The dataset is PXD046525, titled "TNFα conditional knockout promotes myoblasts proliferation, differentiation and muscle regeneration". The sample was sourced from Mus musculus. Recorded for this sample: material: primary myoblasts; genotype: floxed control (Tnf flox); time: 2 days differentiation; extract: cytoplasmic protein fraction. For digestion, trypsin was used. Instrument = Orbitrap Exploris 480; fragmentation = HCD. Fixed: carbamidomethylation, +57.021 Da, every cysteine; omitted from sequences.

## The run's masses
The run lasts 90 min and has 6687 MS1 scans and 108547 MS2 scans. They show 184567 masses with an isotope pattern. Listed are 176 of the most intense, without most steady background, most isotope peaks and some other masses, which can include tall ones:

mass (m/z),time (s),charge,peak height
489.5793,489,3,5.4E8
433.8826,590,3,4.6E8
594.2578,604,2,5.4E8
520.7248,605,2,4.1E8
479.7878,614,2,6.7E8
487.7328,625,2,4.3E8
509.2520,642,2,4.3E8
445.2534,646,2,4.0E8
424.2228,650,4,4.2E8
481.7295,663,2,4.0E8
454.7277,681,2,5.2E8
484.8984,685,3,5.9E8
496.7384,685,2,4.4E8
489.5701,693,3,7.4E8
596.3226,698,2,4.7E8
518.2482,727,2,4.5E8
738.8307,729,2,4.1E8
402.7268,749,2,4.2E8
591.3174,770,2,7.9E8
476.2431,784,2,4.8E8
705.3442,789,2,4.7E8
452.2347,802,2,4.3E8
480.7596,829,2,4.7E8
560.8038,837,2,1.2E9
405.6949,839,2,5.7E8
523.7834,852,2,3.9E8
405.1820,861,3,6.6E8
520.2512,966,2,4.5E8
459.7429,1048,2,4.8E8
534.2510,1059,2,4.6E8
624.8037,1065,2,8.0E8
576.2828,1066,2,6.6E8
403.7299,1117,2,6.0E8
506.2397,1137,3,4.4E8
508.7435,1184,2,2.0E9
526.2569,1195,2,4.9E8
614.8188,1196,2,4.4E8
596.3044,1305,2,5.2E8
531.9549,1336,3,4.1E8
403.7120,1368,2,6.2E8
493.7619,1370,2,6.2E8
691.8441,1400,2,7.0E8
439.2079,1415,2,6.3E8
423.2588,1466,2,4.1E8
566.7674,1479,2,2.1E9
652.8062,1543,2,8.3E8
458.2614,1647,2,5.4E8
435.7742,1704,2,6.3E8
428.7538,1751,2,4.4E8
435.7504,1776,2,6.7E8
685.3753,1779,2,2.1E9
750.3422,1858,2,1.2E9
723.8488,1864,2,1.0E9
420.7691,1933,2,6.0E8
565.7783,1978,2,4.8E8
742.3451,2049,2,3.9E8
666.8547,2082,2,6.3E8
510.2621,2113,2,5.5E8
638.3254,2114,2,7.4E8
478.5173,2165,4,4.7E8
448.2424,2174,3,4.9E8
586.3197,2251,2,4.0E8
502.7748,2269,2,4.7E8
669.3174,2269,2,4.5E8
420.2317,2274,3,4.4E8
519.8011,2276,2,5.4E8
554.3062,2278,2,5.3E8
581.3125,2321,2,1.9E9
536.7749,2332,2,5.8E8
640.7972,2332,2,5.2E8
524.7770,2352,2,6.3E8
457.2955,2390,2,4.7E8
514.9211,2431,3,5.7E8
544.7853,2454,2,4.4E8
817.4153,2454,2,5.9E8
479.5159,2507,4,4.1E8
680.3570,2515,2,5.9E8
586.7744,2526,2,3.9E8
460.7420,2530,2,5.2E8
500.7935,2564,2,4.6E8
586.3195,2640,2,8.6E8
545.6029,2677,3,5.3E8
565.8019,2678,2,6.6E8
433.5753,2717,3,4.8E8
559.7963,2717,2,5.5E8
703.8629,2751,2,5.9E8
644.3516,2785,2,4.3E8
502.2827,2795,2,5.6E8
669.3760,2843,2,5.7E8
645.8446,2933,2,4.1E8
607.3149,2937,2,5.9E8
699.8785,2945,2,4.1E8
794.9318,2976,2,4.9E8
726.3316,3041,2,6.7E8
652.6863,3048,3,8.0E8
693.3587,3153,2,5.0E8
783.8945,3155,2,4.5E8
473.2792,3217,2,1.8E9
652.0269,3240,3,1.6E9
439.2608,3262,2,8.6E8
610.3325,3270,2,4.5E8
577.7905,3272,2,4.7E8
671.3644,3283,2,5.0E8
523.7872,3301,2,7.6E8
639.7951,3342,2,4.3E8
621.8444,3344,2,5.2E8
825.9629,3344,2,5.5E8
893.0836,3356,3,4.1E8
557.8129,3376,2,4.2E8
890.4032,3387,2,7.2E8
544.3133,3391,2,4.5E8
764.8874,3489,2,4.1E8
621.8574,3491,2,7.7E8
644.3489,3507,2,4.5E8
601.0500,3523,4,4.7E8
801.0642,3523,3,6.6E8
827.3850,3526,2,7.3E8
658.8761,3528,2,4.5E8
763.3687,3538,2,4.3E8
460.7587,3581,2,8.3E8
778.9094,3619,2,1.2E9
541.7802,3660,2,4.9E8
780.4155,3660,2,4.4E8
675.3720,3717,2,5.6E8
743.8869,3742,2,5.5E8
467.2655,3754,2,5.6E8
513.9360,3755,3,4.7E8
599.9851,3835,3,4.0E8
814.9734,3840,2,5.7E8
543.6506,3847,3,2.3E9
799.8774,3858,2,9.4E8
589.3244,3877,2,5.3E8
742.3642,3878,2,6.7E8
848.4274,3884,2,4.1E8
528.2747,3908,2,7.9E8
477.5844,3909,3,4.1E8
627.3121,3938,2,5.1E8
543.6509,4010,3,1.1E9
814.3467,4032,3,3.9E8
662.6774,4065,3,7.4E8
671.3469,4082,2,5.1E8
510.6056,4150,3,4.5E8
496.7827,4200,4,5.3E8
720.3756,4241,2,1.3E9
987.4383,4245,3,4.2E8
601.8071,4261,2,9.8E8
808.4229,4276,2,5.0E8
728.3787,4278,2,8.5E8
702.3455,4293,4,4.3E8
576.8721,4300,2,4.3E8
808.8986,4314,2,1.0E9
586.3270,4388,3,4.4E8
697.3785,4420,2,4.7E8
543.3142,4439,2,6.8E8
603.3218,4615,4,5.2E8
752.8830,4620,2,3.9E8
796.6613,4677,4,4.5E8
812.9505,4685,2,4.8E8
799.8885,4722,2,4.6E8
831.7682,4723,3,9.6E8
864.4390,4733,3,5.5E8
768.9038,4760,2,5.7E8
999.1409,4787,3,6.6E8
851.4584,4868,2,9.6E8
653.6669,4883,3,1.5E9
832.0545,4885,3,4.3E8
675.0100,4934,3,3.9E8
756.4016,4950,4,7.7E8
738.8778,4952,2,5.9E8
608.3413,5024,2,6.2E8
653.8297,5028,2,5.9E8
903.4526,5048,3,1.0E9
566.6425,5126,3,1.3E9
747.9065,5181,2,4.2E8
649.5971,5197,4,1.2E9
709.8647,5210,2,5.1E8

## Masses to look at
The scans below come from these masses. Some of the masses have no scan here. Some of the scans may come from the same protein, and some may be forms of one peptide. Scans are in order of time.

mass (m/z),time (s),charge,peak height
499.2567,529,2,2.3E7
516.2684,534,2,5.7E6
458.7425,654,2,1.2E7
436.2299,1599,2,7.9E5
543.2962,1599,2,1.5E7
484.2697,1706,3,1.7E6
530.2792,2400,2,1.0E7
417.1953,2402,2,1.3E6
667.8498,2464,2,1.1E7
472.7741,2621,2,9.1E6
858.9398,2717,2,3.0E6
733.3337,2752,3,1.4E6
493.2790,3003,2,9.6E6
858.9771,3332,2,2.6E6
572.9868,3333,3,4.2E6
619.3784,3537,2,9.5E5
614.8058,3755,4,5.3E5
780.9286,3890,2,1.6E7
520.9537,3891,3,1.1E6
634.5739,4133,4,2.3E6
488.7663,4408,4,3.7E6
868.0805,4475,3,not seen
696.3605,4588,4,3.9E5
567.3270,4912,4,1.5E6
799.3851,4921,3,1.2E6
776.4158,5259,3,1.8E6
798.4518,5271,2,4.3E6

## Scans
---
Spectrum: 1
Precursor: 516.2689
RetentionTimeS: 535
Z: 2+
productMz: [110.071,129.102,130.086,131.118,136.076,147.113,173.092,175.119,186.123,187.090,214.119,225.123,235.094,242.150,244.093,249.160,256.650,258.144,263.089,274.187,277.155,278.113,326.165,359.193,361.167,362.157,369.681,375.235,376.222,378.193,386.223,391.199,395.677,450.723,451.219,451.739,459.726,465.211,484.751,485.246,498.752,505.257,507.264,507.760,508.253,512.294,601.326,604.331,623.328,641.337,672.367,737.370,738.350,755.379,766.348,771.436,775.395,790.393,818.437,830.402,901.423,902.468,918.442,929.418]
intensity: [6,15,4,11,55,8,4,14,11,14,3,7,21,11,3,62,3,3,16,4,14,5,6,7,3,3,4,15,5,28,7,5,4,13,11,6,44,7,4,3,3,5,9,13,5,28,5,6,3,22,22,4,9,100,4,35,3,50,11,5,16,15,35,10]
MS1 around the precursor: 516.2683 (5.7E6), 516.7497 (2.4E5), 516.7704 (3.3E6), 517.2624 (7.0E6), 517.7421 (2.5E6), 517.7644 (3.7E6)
Fragment ions: 129.10 y1-H2O, 130.09 y1-NH3, 147.11 y1, 225.12 b2-NH3, 242.15 b2, 258.14 y2-NH3, 359.19 y3-NH3, 376.22 y3, 450.72 y8-H2O++, 451.22 y8-NH3++, 459.73 y8++, 505.26 y4, 507.26 prec-H2O++, 507.76 prec-NH3++, 604.33 y5, 790.39 y7, 901.42 y8-NH3, 918.44 y8
Putative peptide: IQGEVETQK
How sure: very likely
From: Nuclear envelope integral membrane protein 1 (Nemp1, Q6ZQE4)
Likely co-fragmented peptide: MMVANKPDK [z=2] - 263.09 b2, 362.16 b3, 601.33 y5, 672.37 y6, 771.44 y7

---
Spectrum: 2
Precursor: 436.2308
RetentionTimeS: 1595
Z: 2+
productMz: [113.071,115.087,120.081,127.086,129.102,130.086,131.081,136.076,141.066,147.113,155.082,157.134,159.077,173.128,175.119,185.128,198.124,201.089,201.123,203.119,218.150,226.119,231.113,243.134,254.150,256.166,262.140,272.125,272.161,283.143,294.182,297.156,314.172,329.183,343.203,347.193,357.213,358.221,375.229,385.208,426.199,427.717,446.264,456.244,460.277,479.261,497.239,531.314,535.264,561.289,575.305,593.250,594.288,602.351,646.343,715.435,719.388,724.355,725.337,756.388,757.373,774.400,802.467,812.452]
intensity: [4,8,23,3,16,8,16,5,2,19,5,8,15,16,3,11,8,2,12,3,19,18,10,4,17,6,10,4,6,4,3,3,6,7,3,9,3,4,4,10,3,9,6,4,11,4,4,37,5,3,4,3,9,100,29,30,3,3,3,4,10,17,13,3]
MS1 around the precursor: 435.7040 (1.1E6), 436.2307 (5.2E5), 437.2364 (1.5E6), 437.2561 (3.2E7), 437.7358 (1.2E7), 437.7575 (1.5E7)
Fragment ions: 129.10 y1-H2O, 130.09 y1-NH3, 147.11 y1, 198.12 a2, 226.12 b2, 262.14 y2, 272.13 int AEA, 297.16 b3, 314.17 int EAL, 357.21 y3-H2O, 385.21 int AEAL, 426.20 b4, 427.72 prec-NH3++, 446.26 y4, 497.24 b5, 575.31 y5, 646.34 y6, 756.39 y7-H2O, 757.37 y7-NH3, 774.40 y7
Putative peptide: PQAEALDK
How sure: near certain
From: GTP:AMP phosphotransferase AK3, mitochondrial (Ak3, Q9WTP7)

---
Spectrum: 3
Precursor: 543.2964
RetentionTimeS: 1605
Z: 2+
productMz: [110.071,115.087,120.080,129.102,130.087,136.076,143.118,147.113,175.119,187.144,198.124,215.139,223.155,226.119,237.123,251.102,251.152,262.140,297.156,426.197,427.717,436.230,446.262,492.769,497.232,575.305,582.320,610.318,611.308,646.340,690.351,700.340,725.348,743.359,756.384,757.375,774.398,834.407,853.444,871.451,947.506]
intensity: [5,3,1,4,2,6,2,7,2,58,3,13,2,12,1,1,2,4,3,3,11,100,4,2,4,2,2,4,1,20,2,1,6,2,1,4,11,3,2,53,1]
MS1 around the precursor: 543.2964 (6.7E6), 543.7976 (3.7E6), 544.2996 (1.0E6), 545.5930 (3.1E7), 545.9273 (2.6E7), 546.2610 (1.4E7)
Compared with scan 2, the neutral mass is about 214.13 Da heavier. The two peak together, so the shorter may have broken off the longer in the ion source. The peaks in common include that scan's y1, y2, y4, y5, y6 and y7.
Fragment ions: 129.10 y1-H2O, 130.09 y1-NH3, 147.11 y1, 187.14 a2, 198.12 int PQ-CO, 215.14 b2, 226.12 int PQ, 262.14 y2, 297.16 int PQA, 426.20 int PQAE, 427.72 y8-NH3++, 436.23 y8++, 446.26 y4, 492.77 y9++, 497.23 int PQAEA, 575.31 y5, 610.32 int PQAEAL, 646.34 y6, 756.38 y7-H2O, 757.38 y7-NH3, 774.40 y7, 853.44 y8-H2O, 871.45 y8
Putative peptide: TLPQAEALDK
How sure: near certain
From: GTP:AMP phosphotransferase AK3, mitochondrial (Ak3, Q9WTP7)

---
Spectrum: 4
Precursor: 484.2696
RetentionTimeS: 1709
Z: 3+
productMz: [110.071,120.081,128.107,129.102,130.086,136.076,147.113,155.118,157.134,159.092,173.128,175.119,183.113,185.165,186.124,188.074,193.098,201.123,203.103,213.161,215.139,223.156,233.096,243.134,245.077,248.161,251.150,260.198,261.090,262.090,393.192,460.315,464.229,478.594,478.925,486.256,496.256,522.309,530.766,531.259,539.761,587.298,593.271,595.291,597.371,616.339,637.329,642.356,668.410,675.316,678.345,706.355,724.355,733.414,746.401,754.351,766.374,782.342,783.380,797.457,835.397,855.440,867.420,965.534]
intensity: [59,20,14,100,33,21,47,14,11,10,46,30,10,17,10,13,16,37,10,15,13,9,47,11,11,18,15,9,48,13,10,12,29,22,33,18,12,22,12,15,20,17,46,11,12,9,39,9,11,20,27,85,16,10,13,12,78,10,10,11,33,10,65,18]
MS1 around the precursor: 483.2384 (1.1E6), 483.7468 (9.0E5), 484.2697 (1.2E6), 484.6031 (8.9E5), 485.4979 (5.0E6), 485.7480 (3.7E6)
Fragment ions: 110.07 imm. H, 129.10 y1-H2O, 130.09 y1-NH3, 147.11 y1, 260.20 y2, 460.32 y4, 478.59 prec-NH3+++, 478.93 prec-NH3+++ M+1, 486.26 b4, 530.77 b10-H2O++, 531.26 b10-NH3++, 539.76 b10++, 587.30 b11-H2O++, 593.27 int PAEAHS, 597.37 y5, 637.33 b6-NH3, 668.41 y6, 766.37 b7-NH3, 783.38 b7, 797.46 y7, 965.53 y9
Putative peptide: KEDLPAEAHSIIK
How sure: near certain
From: Apoptotic protease-activating factor 1 (Apaf1, O88879)

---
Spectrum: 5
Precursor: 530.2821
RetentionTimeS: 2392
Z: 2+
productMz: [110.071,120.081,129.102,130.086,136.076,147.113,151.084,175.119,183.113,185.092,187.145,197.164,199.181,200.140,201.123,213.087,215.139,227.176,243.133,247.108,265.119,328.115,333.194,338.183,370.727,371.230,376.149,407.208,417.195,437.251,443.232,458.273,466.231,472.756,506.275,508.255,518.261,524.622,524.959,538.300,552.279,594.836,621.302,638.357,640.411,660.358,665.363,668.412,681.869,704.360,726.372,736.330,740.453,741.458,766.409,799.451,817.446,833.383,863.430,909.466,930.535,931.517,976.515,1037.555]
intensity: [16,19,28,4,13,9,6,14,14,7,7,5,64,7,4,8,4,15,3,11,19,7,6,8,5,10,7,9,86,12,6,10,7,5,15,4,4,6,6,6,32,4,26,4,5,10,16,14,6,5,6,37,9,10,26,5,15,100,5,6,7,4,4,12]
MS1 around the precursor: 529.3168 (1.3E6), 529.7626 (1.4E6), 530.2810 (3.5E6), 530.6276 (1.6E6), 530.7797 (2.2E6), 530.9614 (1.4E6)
Fragment ions: 175.12 y1, 185.09 int PD-CO, 199.18 a2, 213.09 int PD, 227.18 b2, 328.12 int PDD, 407.21 y3, 417.20 y7++, 506.28 y4, 621.30 y5, 736.33 y6, 833.38 y7
Putative peptide: LIPDDVMTR
How sure: near certain
From: GTP:AMP phosphotransferase AK3, mitochondrial (Ak3, Q9WTP7)
Likely co-fragmented peptide: EYTLDVYR [z=2] - 338.18 y2, 437.25 y3, 552.28 y4, 665.36 y5, 766.41 y6

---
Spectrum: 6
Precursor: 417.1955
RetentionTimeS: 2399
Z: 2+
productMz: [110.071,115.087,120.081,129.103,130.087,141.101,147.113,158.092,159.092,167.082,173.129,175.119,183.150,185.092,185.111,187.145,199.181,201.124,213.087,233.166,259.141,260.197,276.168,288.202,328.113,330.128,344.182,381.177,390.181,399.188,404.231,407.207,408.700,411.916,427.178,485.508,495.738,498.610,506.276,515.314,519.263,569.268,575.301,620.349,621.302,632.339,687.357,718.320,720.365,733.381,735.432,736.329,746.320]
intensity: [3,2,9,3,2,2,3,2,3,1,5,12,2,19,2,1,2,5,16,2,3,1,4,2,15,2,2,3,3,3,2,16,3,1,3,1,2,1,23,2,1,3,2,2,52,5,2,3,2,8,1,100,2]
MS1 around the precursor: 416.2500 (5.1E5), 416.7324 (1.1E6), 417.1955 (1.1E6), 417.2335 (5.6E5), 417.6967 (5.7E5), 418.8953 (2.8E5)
Against scan 5, this peptide measures about 226.17 Da lighter. Recurring here: scan 5's y1, y3, y4, y5 and y6.
Fragment ions: 158.09 y1-NH3, 175.12 y1, 185.09 a2, 213.09 b2, 259.14 y2-NH3, 276.17 y2, 328.11 b3, 330.13 int DDV, 390.18 y3-NH3, 399.19 a4, 407.21 y3, 427.18 b4, 506.28 y4, 621.30 y5, 718.32 y6-H2O, 736.33 y6
Putative peptide: PDDVMTR
How sure: near certain
From: GTP:AMP phosphotransferase AK3, mitochondrial (Ak3, Q9WTP7)

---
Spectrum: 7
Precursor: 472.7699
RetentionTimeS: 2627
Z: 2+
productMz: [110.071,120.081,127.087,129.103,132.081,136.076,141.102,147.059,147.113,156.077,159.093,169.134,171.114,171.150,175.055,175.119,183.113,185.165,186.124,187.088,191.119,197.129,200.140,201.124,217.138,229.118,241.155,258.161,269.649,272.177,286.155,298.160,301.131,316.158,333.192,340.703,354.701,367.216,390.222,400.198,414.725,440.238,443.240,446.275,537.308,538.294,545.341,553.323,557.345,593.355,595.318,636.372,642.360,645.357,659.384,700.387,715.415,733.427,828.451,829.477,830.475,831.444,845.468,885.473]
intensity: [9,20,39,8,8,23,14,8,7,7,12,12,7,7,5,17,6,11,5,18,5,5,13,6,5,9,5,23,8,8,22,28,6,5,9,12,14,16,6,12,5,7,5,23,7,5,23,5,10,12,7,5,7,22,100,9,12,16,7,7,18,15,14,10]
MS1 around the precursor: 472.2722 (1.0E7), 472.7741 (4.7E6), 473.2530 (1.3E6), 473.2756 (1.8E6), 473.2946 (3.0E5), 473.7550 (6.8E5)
Fragment ions: 159.09 imm. W, 175.12 y1, 258.16 a2, 286.16 b2, 316.16 y3-NH3, 333.19 y3, 400.20 b3, 414.73 y7-NH3++, 446.28 y4, 545.34 y5, 642.36 y6-NH3, 659.38 y6, 845.47 y7
Putative peptide: VWNVITGR
How sure: near certain
From: Apoptotic protease-activating factor 1 (Apaf1, O88879)

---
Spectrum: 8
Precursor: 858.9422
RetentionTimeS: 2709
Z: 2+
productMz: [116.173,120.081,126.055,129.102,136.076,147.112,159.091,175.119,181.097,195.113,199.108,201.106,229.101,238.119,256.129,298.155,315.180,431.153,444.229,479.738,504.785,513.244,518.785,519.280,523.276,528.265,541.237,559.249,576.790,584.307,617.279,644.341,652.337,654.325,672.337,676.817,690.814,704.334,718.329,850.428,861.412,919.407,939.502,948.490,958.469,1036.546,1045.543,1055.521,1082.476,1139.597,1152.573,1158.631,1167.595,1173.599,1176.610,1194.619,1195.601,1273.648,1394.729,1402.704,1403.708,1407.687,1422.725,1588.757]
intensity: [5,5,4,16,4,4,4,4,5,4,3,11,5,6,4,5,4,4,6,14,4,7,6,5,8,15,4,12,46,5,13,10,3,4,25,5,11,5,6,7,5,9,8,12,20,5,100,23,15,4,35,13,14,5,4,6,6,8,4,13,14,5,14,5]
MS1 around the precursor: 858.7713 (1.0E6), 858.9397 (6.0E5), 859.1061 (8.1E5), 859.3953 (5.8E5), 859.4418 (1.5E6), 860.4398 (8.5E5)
Fragment ions: 136.08 imm. Y, 159.09 imm. W, 175.12 y1, 298.16 b2-NH3, 315.18 b2, 431.15 int WED, 444.23 b3, 523.28 y9++, 541.24 b4-H2O, 559.25 b4, 644.34 a5, 652.34 y5, 654.33 b5-H2O, 672.34 b5, 850.43 prec-NH3++, 948.49 y8, 1045.54 y9, 1158.63 y10, 1273.65 y11, 1402.70 y12, 1403.71 y12 M+1, 1588.76 y13
Putative peptide: KWEDLPPQAQSYVR
How sure: near certain
From: Adenylosuccinate synthetase isozyme 1 (Adss1, P28650)
Likely co-fragmented peptide: MPPAPSHPVGPVPSAPPPPEQMQTK [z=3] - 147.11 y1, 229.10 b2, 718.33 b7, 861.41 y7, 958.47 y8, 1055.52 y9, 1152.57 y10, 1167.60 b12, 1407.69 y13, 1422.73 b15

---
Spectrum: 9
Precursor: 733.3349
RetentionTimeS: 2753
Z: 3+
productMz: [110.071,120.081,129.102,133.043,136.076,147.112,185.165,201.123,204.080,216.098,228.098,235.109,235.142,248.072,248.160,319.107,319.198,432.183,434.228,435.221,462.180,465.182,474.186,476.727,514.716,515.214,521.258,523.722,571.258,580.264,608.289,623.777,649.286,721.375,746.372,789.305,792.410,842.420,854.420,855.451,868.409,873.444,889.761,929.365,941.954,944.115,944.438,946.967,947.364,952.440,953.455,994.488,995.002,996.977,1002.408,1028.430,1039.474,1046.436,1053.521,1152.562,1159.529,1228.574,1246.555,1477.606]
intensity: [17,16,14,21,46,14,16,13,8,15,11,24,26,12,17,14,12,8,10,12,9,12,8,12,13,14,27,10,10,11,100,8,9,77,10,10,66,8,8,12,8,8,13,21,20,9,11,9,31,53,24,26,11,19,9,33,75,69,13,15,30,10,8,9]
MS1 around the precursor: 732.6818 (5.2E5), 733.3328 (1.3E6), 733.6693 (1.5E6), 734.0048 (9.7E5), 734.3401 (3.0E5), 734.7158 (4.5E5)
Fragment ions: 110.07 imm. H, 120.08 imm. F, 129.10 y1-H2O, 133.04 imm. C(cam), 147.11 y1, 201.12 int TV, 235.11 a2, 248.07 int SC, 248.16 y2, 319.11 int SCA, 319.20 y3, 434.23 y4, 465.18 b8-H2O++, 474.19 b8++, 476.73 y9++, 514.72 b9-H2O++, 515.21 b9-NH3++, 521.26 y5, 523.72 b9++, 571.26 b10-H2O++, 580.26 b10++, 608.29 y6, 623.78 b11++, 721.38 y7, 789.31 b6, 792.41 y8, 929.37 b8-H2O, 947.36 b8, 952.44 y9, 1028.43 b9-H2O, 1039.47 y10, 1046.44 b9, 1152.56 y11, 1159.53 b10, 1246.56 b11, 1477.61 b13
Putative peptide: DFTCHQGTVLSCAISSDATK
How sure: near certain
From: Apoptotic protease-activating factor 1 (Apaf1, O88879)

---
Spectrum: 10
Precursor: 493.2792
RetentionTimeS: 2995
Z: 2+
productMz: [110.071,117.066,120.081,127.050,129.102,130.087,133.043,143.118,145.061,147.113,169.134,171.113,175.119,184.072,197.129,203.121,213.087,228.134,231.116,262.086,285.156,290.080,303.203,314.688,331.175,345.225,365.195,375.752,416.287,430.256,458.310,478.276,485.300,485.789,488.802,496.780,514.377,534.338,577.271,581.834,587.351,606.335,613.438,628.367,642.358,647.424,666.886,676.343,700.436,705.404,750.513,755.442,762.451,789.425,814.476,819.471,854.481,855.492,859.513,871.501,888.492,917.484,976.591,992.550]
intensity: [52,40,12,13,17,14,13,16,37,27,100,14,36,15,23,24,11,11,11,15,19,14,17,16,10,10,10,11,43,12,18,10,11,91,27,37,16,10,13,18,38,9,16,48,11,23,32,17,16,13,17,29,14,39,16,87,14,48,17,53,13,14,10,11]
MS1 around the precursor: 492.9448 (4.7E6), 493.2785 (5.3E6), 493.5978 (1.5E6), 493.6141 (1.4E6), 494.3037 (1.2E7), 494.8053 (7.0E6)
Fragment ions: 169.13 a2, 175.12 y1, 197.13 b2, 577.27 y4, 676.34 y5, 789.43 y6, 888.49 y7
Putative peptide: PVIVDWTR
How sure: very likely
From: Palmitoyltransferase ZDHHC17 (Zdhhc17, Q80TN5)

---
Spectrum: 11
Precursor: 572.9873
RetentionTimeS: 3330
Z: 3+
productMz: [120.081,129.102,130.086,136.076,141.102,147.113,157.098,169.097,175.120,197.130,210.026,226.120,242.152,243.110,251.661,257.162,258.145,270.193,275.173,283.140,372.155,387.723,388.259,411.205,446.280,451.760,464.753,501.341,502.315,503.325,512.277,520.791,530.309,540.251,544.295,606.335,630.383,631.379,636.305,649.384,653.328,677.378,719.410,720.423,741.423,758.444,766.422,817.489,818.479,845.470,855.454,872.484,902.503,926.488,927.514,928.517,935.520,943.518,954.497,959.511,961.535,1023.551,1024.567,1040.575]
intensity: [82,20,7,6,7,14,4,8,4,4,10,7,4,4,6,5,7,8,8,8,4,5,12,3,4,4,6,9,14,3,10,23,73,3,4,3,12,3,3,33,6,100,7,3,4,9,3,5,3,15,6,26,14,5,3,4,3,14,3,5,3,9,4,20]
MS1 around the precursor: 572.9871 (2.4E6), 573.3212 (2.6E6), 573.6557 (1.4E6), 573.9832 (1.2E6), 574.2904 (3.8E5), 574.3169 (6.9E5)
Fragment ions: 120.08 imm. F, 129.10 y1-H2O, 130.09 y1-NH3, 136.08 imm. Y, 141.10 int PA-CO, 147.11 y1, 169.10 int PA, 175.12 b3-H2O++, 242.15 int LQ, 243.11 int NQ, 257.16 y2-H2O, 258.15 y2-NH3, 270.19 b2, 275.17 y2, 283.14 int PAN, 387.72 b6++, 388.26 y3, 501.34 y4, 502.32 a4, 512.28 y9-NH3++, 520.79 y9++, 530.31 b4, 630.38 y5, 649.38 a5, 653.33 int PANQEI, 677.38 b5, 741.42 y6-NH3, 758.44 y6, 845.47 b7, 855.45 y7-NH3, 872.48 y7, 926.49 y8-NH3, 943.52 y8, 959.51 b8, 1023.55 y9-NH3, 1040.58 y9
Putative peptide: RIPYFPANQEILQK
How sure: near certain
From: Adenylosuccinate synthetase isozyme 1 (Adss1, P28650)

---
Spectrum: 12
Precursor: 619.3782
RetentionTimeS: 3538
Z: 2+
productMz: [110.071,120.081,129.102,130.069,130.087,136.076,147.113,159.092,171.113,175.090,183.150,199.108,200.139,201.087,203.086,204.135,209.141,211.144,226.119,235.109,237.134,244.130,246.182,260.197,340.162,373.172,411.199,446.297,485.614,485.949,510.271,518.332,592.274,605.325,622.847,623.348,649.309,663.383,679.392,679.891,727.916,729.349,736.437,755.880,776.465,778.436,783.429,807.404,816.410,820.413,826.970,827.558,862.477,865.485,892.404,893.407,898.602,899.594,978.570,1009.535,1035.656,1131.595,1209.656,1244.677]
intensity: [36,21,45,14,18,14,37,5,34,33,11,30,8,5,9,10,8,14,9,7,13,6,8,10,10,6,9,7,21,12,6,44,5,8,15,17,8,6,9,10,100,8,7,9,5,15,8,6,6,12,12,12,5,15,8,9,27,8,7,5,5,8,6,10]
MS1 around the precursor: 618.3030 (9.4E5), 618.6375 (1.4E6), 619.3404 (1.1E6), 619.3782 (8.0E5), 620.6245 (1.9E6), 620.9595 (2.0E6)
Fragment ions: 110.07 imm. H, 129.10 y1-H2O, 130.09 y1-NH3, 147.11 y1, 260.20 y2, 340.16 b3, 411.20 b4, 510.27 b5, 518.33 y9++, 623.35 b6, 736.44 b7, 827.56 y7, 865.49 b8, 898.60 y8, 978.57 b9, 1035.66 y9
Putative peptide: TTHAVLLEIIK
How sure: near certain
From: Peroxisomal membrane protein PMP34 (Slc25a17, O70579)

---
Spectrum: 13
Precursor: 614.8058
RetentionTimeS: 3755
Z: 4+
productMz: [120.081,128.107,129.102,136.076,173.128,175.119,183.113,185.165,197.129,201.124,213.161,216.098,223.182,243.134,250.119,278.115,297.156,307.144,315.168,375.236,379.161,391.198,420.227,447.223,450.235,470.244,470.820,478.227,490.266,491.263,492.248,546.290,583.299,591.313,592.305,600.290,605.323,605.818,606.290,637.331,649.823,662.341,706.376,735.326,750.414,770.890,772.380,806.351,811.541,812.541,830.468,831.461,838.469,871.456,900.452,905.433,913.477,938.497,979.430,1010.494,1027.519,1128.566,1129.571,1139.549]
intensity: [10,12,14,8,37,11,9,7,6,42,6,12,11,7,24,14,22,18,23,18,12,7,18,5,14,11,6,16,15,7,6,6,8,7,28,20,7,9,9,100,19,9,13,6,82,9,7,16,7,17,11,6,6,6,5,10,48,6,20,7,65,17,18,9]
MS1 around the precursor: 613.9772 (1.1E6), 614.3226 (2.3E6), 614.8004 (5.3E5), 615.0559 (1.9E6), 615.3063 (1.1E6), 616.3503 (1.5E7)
Fragment ions: 120.08 imm. F, 175.12 y1, 600.29 y10++, 649.82 y11++, 770.89 y13++, 938.50 y8
Putative peptide: IWQCGGTLEIVTCSHVGHVFR
How sure: very likely
From: Polypeptide N-acetylgalactosaminyltransferase 1 (Galnt1, O08912)
Likely co-fragmented peptide: VTNYIFDSLR [z=2] - 201.12 b2, 315.17 b3, 375.24 y3, 478.23 b4, 490.27 y4, 591.31 b5, 637.33 y5, 750.41 y6, 913.48 y7, 1027.52 y8, 1128.57 y9

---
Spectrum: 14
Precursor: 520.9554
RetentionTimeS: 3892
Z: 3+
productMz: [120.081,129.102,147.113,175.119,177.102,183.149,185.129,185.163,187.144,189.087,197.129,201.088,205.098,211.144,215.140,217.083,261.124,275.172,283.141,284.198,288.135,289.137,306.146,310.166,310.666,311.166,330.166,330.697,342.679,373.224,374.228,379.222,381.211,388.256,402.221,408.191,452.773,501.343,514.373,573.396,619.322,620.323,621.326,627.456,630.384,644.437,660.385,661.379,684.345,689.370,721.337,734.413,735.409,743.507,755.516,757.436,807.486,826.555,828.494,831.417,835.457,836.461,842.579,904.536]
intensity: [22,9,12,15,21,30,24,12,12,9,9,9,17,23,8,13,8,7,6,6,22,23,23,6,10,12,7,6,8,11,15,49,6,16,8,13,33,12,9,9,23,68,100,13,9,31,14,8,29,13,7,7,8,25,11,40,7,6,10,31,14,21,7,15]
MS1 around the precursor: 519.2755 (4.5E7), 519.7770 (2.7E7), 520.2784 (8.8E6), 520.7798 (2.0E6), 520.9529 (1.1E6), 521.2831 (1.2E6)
Compared with scan 11, the neutral mass is about 156.10 Da lighter. Shared peaks include that scan's y1, y2, y3, y4 and y5. Moved by the same mass: that scan's b7 to 689.37 (b6 here).
Fragment ions: 120.08 imm. F, 129.10 y1-H2O, 147.11 y1, 183.15 a2, 211.14 b2, 275.17 y2, 388.26 y3, 501.34 y4, 630.38 y5, 689.37 b6
Putative peptide: IPYFPANQEILQK
How sure: very likely
From: Adenylosuccinate synthetase isozyme 1 (Adss1, P28650)

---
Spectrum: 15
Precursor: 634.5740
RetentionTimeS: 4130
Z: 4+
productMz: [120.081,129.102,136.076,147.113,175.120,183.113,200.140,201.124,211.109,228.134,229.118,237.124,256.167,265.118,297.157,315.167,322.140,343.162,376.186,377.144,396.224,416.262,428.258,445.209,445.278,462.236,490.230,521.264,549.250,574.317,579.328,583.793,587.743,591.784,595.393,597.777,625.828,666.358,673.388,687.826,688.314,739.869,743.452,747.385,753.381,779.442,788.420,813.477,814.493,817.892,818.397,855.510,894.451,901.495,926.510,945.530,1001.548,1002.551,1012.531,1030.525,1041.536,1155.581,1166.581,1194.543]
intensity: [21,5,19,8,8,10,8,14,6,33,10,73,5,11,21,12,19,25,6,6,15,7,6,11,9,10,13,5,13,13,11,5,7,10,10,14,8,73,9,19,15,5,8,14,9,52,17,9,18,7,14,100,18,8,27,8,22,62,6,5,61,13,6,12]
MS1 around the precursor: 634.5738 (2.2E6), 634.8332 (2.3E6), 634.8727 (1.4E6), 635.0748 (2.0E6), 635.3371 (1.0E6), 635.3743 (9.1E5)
Fragment ions: 120.08 imm. F, 129.10 y1-H2O, 147.11 y1, 200.14 a2, 211.11 b2-NH3, 228.13 b2, 428.26 y4-NH3, 445.28 y4, 574.32 y5, 597.78 b10++, 673.39 y6, 687.83 b12-H2O++, 688.31 b12-NH3++, 753.38 b13++, 788.42 y7, 817.89 b14++, 818.40 b14++ M+1, 901.50 y8, 1012.53 y9-H2O, 1030.53 y9, 1041.54 y18-H2O++, 1194.54 b10
Putative peptide: NLAHQHQSMFPTLEIDVEGQLK
How sure: very likely
From: Adenylosuccinate synthetase isozyme 1 (Adss1, P28650)

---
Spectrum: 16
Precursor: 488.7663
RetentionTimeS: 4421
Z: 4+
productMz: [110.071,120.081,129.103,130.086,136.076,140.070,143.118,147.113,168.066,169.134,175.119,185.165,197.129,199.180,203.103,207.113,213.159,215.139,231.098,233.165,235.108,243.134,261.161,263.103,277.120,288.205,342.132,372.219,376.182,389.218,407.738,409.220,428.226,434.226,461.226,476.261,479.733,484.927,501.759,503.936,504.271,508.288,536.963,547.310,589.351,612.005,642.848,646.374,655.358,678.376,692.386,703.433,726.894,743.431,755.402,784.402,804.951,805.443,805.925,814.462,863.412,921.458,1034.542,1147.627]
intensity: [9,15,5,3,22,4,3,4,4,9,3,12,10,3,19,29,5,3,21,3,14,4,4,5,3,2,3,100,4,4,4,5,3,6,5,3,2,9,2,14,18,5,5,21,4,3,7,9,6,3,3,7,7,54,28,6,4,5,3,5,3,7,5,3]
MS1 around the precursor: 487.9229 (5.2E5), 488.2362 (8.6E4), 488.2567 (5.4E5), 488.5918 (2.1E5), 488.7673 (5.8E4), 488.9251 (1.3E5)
Fragment ions: 110.07 imm. H, 120.08 imm. F, 136.08 imm. Y, 175.12 y1, 203.10 a2, 231.10 b2, 409.22 y3, 484.93 y12+++, 503.94 y13+++, 504.27 y13+++ M+1, 508.29 y4, 536.96 y14+++, 642.85 y10++, 655.36 y5, 726.89 y12++, 755.40 y13++, 784.40 y6, 921.46 y7, 1034.54 y8, 1147.63 y9
Putative peptide: TELVGPAHLIHEFVAYR
How sure: near certain
From: Apoptotic protease-activating factor 1 (Apaf1, O88879)

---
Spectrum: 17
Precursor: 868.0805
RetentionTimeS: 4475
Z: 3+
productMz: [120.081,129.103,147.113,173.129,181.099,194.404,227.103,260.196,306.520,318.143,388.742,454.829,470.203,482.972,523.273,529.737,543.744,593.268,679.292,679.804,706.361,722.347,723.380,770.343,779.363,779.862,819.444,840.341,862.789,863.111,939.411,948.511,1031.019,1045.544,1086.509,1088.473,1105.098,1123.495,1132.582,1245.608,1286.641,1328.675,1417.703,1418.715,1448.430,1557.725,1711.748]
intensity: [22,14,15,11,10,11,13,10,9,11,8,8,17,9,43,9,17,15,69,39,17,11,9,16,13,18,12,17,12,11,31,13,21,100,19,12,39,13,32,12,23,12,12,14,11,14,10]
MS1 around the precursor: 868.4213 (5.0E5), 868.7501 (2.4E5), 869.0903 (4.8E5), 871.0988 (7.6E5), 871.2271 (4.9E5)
Fragment ions: no assignments
Putative peptide: unassigned

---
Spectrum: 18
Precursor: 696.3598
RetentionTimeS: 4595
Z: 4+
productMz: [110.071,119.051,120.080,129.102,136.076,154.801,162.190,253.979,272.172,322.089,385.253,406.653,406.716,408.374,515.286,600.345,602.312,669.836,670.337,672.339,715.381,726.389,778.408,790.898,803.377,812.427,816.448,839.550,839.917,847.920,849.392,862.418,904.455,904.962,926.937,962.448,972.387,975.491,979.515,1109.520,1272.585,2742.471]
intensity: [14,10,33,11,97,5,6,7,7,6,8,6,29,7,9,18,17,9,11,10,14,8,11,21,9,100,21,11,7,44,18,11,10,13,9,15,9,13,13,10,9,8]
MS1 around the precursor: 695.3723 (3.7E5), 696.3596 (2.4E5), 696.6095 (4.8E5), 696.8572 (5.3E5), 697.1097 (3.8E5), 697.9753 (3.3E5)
Fragment ions: 120.08 imm. F, 136.08 imm. Y, 272.17 y2, 385.25 y3, 406.72 y7++, 600.35 y5, 669.84 b10++, 670.34 b10++ M+1, 715.38 y6, 726.39 b11++, 790.90 b12++, 812.43 y7, 847.92 b13++, 904.46 b14++, 904.96 b14++ M+1, 975.49 y8
Putative peptide: KLQCKPFSWYLENIYPDSQIPR
How sure: very likely
From: Polypeptide N-acetylgalactosaminyltransferase 1 (Galnt1, O08912)

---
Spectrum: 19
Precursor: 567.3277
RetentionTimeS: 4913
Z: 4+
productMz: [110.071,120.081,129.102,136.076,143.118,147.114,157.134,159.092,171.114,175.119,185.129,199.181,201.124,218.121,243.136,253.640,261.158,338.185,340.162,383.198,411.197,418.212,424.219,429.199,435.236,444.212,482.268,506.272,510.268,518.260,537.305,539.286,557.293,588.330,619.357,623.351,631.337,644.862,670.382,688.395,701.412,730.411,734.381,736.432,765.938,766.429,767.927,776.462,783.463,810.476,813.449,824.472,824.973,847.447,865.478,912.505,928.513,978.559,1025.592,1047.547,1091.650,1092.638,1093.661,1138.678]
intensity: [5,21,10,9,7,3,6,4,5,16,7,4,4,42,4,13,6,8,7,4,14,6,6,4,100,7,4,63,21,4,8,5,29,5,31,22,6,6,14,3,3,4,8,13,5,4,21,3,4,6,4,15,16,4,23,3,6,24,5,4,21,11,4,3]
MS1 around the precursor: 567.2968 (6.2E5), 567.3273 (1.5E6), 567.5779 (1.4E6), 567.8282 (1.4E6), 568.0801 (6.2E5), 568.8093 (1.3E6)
Against scan 12, this peptide measures about 1028.54 Da heavier. Recurring here: that scan's b3, b4, b5, b6, b7, b8 and b9.
Fragment ions: 110.07 imm. H, 136.08 imm. Y, 143.12 int AV-CO, 157.13 int LA-CO, 171.11 int AV, 175.12 y1, 185.13 int LA, 218.12 y3++, 243.14 int LE, 253.64 y4++, 338.19 y2, 340.16 b3, 411.20 b4, 418.21 y3-NH3, 429.20 int EEGL, 435.24 y3, 444.21 int KEEG, 506.27 y4, 510.27 b5, 588.33 y10++, 619.36 y5, 623.35 b6, 644.86 y11++, 701.41 y12++, 730.41 b13-H2O++, 736.43 b7, 765.94 y13++, 767.93 b14++, 824.47 b15++, 824.97 b15++ M+1, 865.48 b8, 978.56 b9, 1047.55 y9, 1091.65 b10
Putative peptide: TTHAVLLEIIKEEGLLAPYR
How sure: near certain
From: Peroxisomal membrane protein PMP34 (Slc25a17, O70579)

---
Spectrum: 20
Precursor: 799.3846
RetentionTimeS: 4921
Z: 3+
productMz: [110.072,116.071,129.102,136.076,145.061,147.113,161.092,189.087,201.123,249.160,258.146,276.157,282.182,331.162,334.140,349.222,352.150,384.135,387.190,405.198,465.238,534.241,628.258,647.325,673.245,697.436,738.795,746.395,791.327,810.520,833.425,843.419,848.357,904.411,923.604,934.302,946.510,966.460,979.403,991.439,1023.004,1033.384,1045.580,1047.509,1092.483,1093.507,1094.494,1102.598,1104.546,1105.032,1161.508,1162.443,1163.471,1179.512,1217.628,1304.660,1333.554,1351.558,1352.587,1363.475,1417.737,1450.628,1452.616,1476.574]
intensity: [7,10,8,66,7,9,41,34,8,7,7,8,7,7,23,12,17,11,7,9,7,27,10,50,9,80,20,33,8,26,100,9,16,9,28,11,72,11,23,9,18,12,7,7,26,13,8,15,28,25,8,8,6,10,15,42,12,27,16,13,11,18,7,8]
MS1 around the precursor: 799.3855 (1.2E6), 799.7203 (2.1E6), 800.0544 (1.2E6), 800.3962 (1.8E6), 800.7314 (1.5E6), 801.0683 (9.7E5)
Fragment ions: 110.07 imm. H, 129.10 y1-H2O, 136.08 imm. Y, 147.11 y1, 161.09 a2, 189.09 b2, 201.12 int IS, 258.15 y2-H2O, 276.16 y2, 334.14 b3-H2O, 352.15 b3, 384.14 int MDH, 387.19 y3-H2O, 405.20 y3, 465.24 b4, 534.24 y4, 647.33 y5, 746.40 y6, 833.43 y7, 843.42 y15++, 848.36 b7, 946.51 y8, 966.46 y17++, 979.40 b8, 1023.00 y18++, 1045.58 y9, 1092.48 b9, 1102.60 y10, 1104.55 y19++, 1161.51 b10-H2O, 1179.51 b10, 1217.63 y11, 1304.66 y12, 1333.55 b12-H2O, 1351.56 b12, 1417.74 y13, 1450.63 b13
Putative peptide: TSYIMDHMISN(+0.98)GVLSVIEEEK
How sure: near certain
From: Apoptotic protease-activating factor 1 (Apaf1, O88879)

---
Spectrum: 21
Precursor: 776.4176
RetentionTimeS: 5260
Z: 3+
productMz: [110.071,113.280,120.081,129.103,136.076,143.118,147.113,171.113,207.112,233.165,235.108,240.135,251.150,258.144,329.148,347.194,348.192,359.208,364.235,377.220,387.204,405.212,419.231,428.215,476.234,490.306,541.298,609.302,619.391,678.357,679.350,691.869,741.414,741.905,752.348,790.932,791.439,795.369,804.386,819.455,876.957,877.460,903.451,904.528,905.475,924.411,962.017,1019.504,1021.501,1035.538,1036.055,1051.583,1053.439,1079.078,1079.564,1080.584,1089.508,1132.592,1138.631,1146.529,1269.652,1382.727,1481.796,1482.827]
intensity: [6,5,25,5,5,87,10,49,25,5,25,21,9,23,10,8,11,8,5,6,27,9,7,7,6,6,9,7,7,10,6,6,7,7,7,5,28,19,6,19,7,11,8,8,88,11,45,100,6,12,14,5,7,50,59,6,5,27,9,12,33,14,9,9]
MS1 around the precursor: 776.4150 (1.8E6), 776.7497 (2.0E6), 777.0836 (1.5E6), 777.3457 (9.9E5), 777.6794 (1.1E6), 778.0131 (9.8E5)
Fragment ions: 110.07 imm. H, 120.08 imm. F, 129.10 y1-H2O, 143.12 a2, 147.11 y1, 171.11 b2, 207.11 int SF-CO, 235.11 int SF, 240.14 b3-H2O, 251.15 int IH, 258.14 b3, 329.15 int GN(+0.98)GV, 347.19 y3, 348.19 int SFI, 364.24 int IHL, 377.22 a4, 387.20 b4-H2O, 405.21 b4, 476.23 y4, 691.87 y12++, 741.41 y13++, 752.35 y6, 790.93 y14++, 819.46 y15++, 876.96 y16++, 877.46 y16++ M+1, 905.48 y17++, 962.02 y18++, 1019.50 y9, 1035.54 y19++, 1079.08 y20++, 1132.59 y10, 1269.65 y11, 1382.73 y12, 1481.80 y13
Putative peptide: AVSFIGN(+0.98)GVVIHLPGLFEEAEK
How sure: near certain
From: Adenylosuccinate synthetase isozyme 1 (Adss1, P28650)

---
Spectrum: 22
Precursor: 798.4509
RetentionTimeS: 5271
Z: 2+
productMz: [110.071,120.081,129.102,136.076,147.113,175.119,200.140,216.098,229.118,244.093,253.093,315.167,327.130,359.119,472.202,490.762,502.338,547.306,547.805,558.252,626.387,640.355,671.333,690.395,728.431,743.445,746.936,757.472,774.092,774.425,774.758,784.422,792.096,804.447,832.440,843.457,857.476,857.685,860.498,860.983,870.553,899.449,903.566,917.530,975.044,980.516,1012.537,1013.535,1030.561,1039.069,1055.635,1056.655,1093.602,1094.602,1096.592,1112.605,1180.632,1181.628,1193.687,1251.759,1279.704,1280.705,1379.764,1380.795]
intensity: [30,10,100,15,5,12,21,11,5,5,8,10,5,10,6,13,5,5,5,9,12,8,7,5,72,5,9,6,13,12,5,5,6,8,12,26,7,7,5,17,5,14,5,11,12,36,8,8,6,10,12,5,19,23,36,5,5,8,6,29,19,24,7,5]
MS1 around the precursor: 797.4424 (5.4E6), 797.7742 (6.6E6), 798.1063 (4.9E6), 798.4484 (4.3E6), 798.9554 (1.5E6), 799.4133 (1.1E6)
Fragment ions: 175.12 y1, 216.10 b2, 327.13 b3-H2O, 626.39 y11++, 757.47 y6, 870.55 y7, 1055.64 y9, 1251.76 y11, 1380.80 y12
Putative peptide: NTEPVGQLWLGLLR
How sure: very likely
From: Terminal uridylyltransferase 7 (Tut7, Q5BLK4)
Likely co-fragmented peptide: AKDQDILDLVSVLHDPETLLR [z=3] - 200.14 b2, 315.17 b3, 502.34 y4, 558.25 b5, 671.33 b6, 728.43 y6, 784.42 b7, 843.46 y7, 899.45 b8, 980.52 y8, 1012.54 b9, 1093.60 y9, 1279.70 y11

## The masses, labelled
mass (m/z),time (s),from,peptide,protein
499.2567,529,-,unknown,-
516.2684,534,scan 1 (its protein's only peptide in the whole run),IQGEVETQK,Nemp1 (rests on one peptide)
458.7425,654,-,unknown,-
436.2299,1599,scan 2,PQAEALDK,Ak3
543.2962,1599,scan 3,TLPQAEALDK,Ak3
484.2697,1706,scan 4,KEDLPAEAHSIIK,Apaf1
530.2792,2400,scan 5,LIPDDVMTR,Ak3
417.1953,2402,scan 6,PDDVMTR,Ak3
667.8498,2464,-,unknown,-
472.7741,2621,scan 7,VWNVITGR,Apaf1
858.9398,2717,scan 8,KWEDLPPQAQSYVR,Adss1
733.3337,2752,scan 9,DFTCHQGTVLSCAISSDATK,Apaf1
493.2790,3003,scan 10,PVIVDWTR,Zdhhc17
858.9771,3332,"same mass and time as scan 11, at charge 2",RIPYFPANQEILQK,Adss1
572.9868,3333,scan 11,RIPYFPANQEILQK,Adss1
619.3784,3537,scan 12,TTHAVLLEIIK,Slc25a17
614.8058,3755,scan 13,IWQCGGTLEIVTCSHVGHVFR,Galnt1
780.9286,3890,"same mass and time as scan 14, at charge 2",IPYFPANQEILQK,Adss1
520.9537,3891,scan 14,IPYFPANQEILQK,Adss1
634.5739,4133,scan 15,NLAHQHQSMFPTLEIDVEGQLK,Adss1
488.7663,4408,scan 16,TELVGPAHLIHEFVAYR,Apaf1
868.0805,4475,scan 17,unknown,-
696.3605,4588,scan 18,KLQCKPFSWYLENIYPDSQIPR,Galnt1
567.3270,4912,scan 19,TTHAVLLEIIKEEGLLAPYR,Slc25a17
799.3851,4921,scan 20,TSYIMDHMISN(+0.98)GVLSVIEEEK,Apaf1
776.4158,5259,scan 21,AVSFIGN(+0.98)GVVIHLPGLFEEAEK,Adss1
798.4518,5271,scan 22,NTEPVGQLWLGLLR,Tut7

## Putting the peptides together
- Scans 2, 3, 5 and 6: 4 peptides of GTP:AMP phosphotransferase AK3, mitochondrial (Ak3, Q9WTP7). These scans cover residues 65-73 and 95-104 of its 227 residues.
- Scans 4, 7, 9, 16 and 20: 5 peptides of Apoptotic protease-activating factor 1 (Apaf1, O88879). These scans cover residues 22-42, 303-315, 514-530, 1069-1076 and 1080-1099 of its 1249 residues.
- Scans 8, 11, 14, 15 and 21: 5 peptides of Adenylosuccinate synthetase isozyme 1 (Adss1, P28650). These scans cover residues 94-115, 198-219, 385-398 and 418-431 of its 457 residues.
- Scans 12 and 19: 2 peptides of Peroxisomal membrane protein PMP34 (Slc25a17, O70579). These scans cover residues 47-66 of its 307 residues.
- Scans 13 and 18: 2 peptides of Polypeptide N-acetylgalactosaminyltransferase 1 (Galnt1, O08912). These scans cover residues 327-347 and 405-426 of its 559 residues.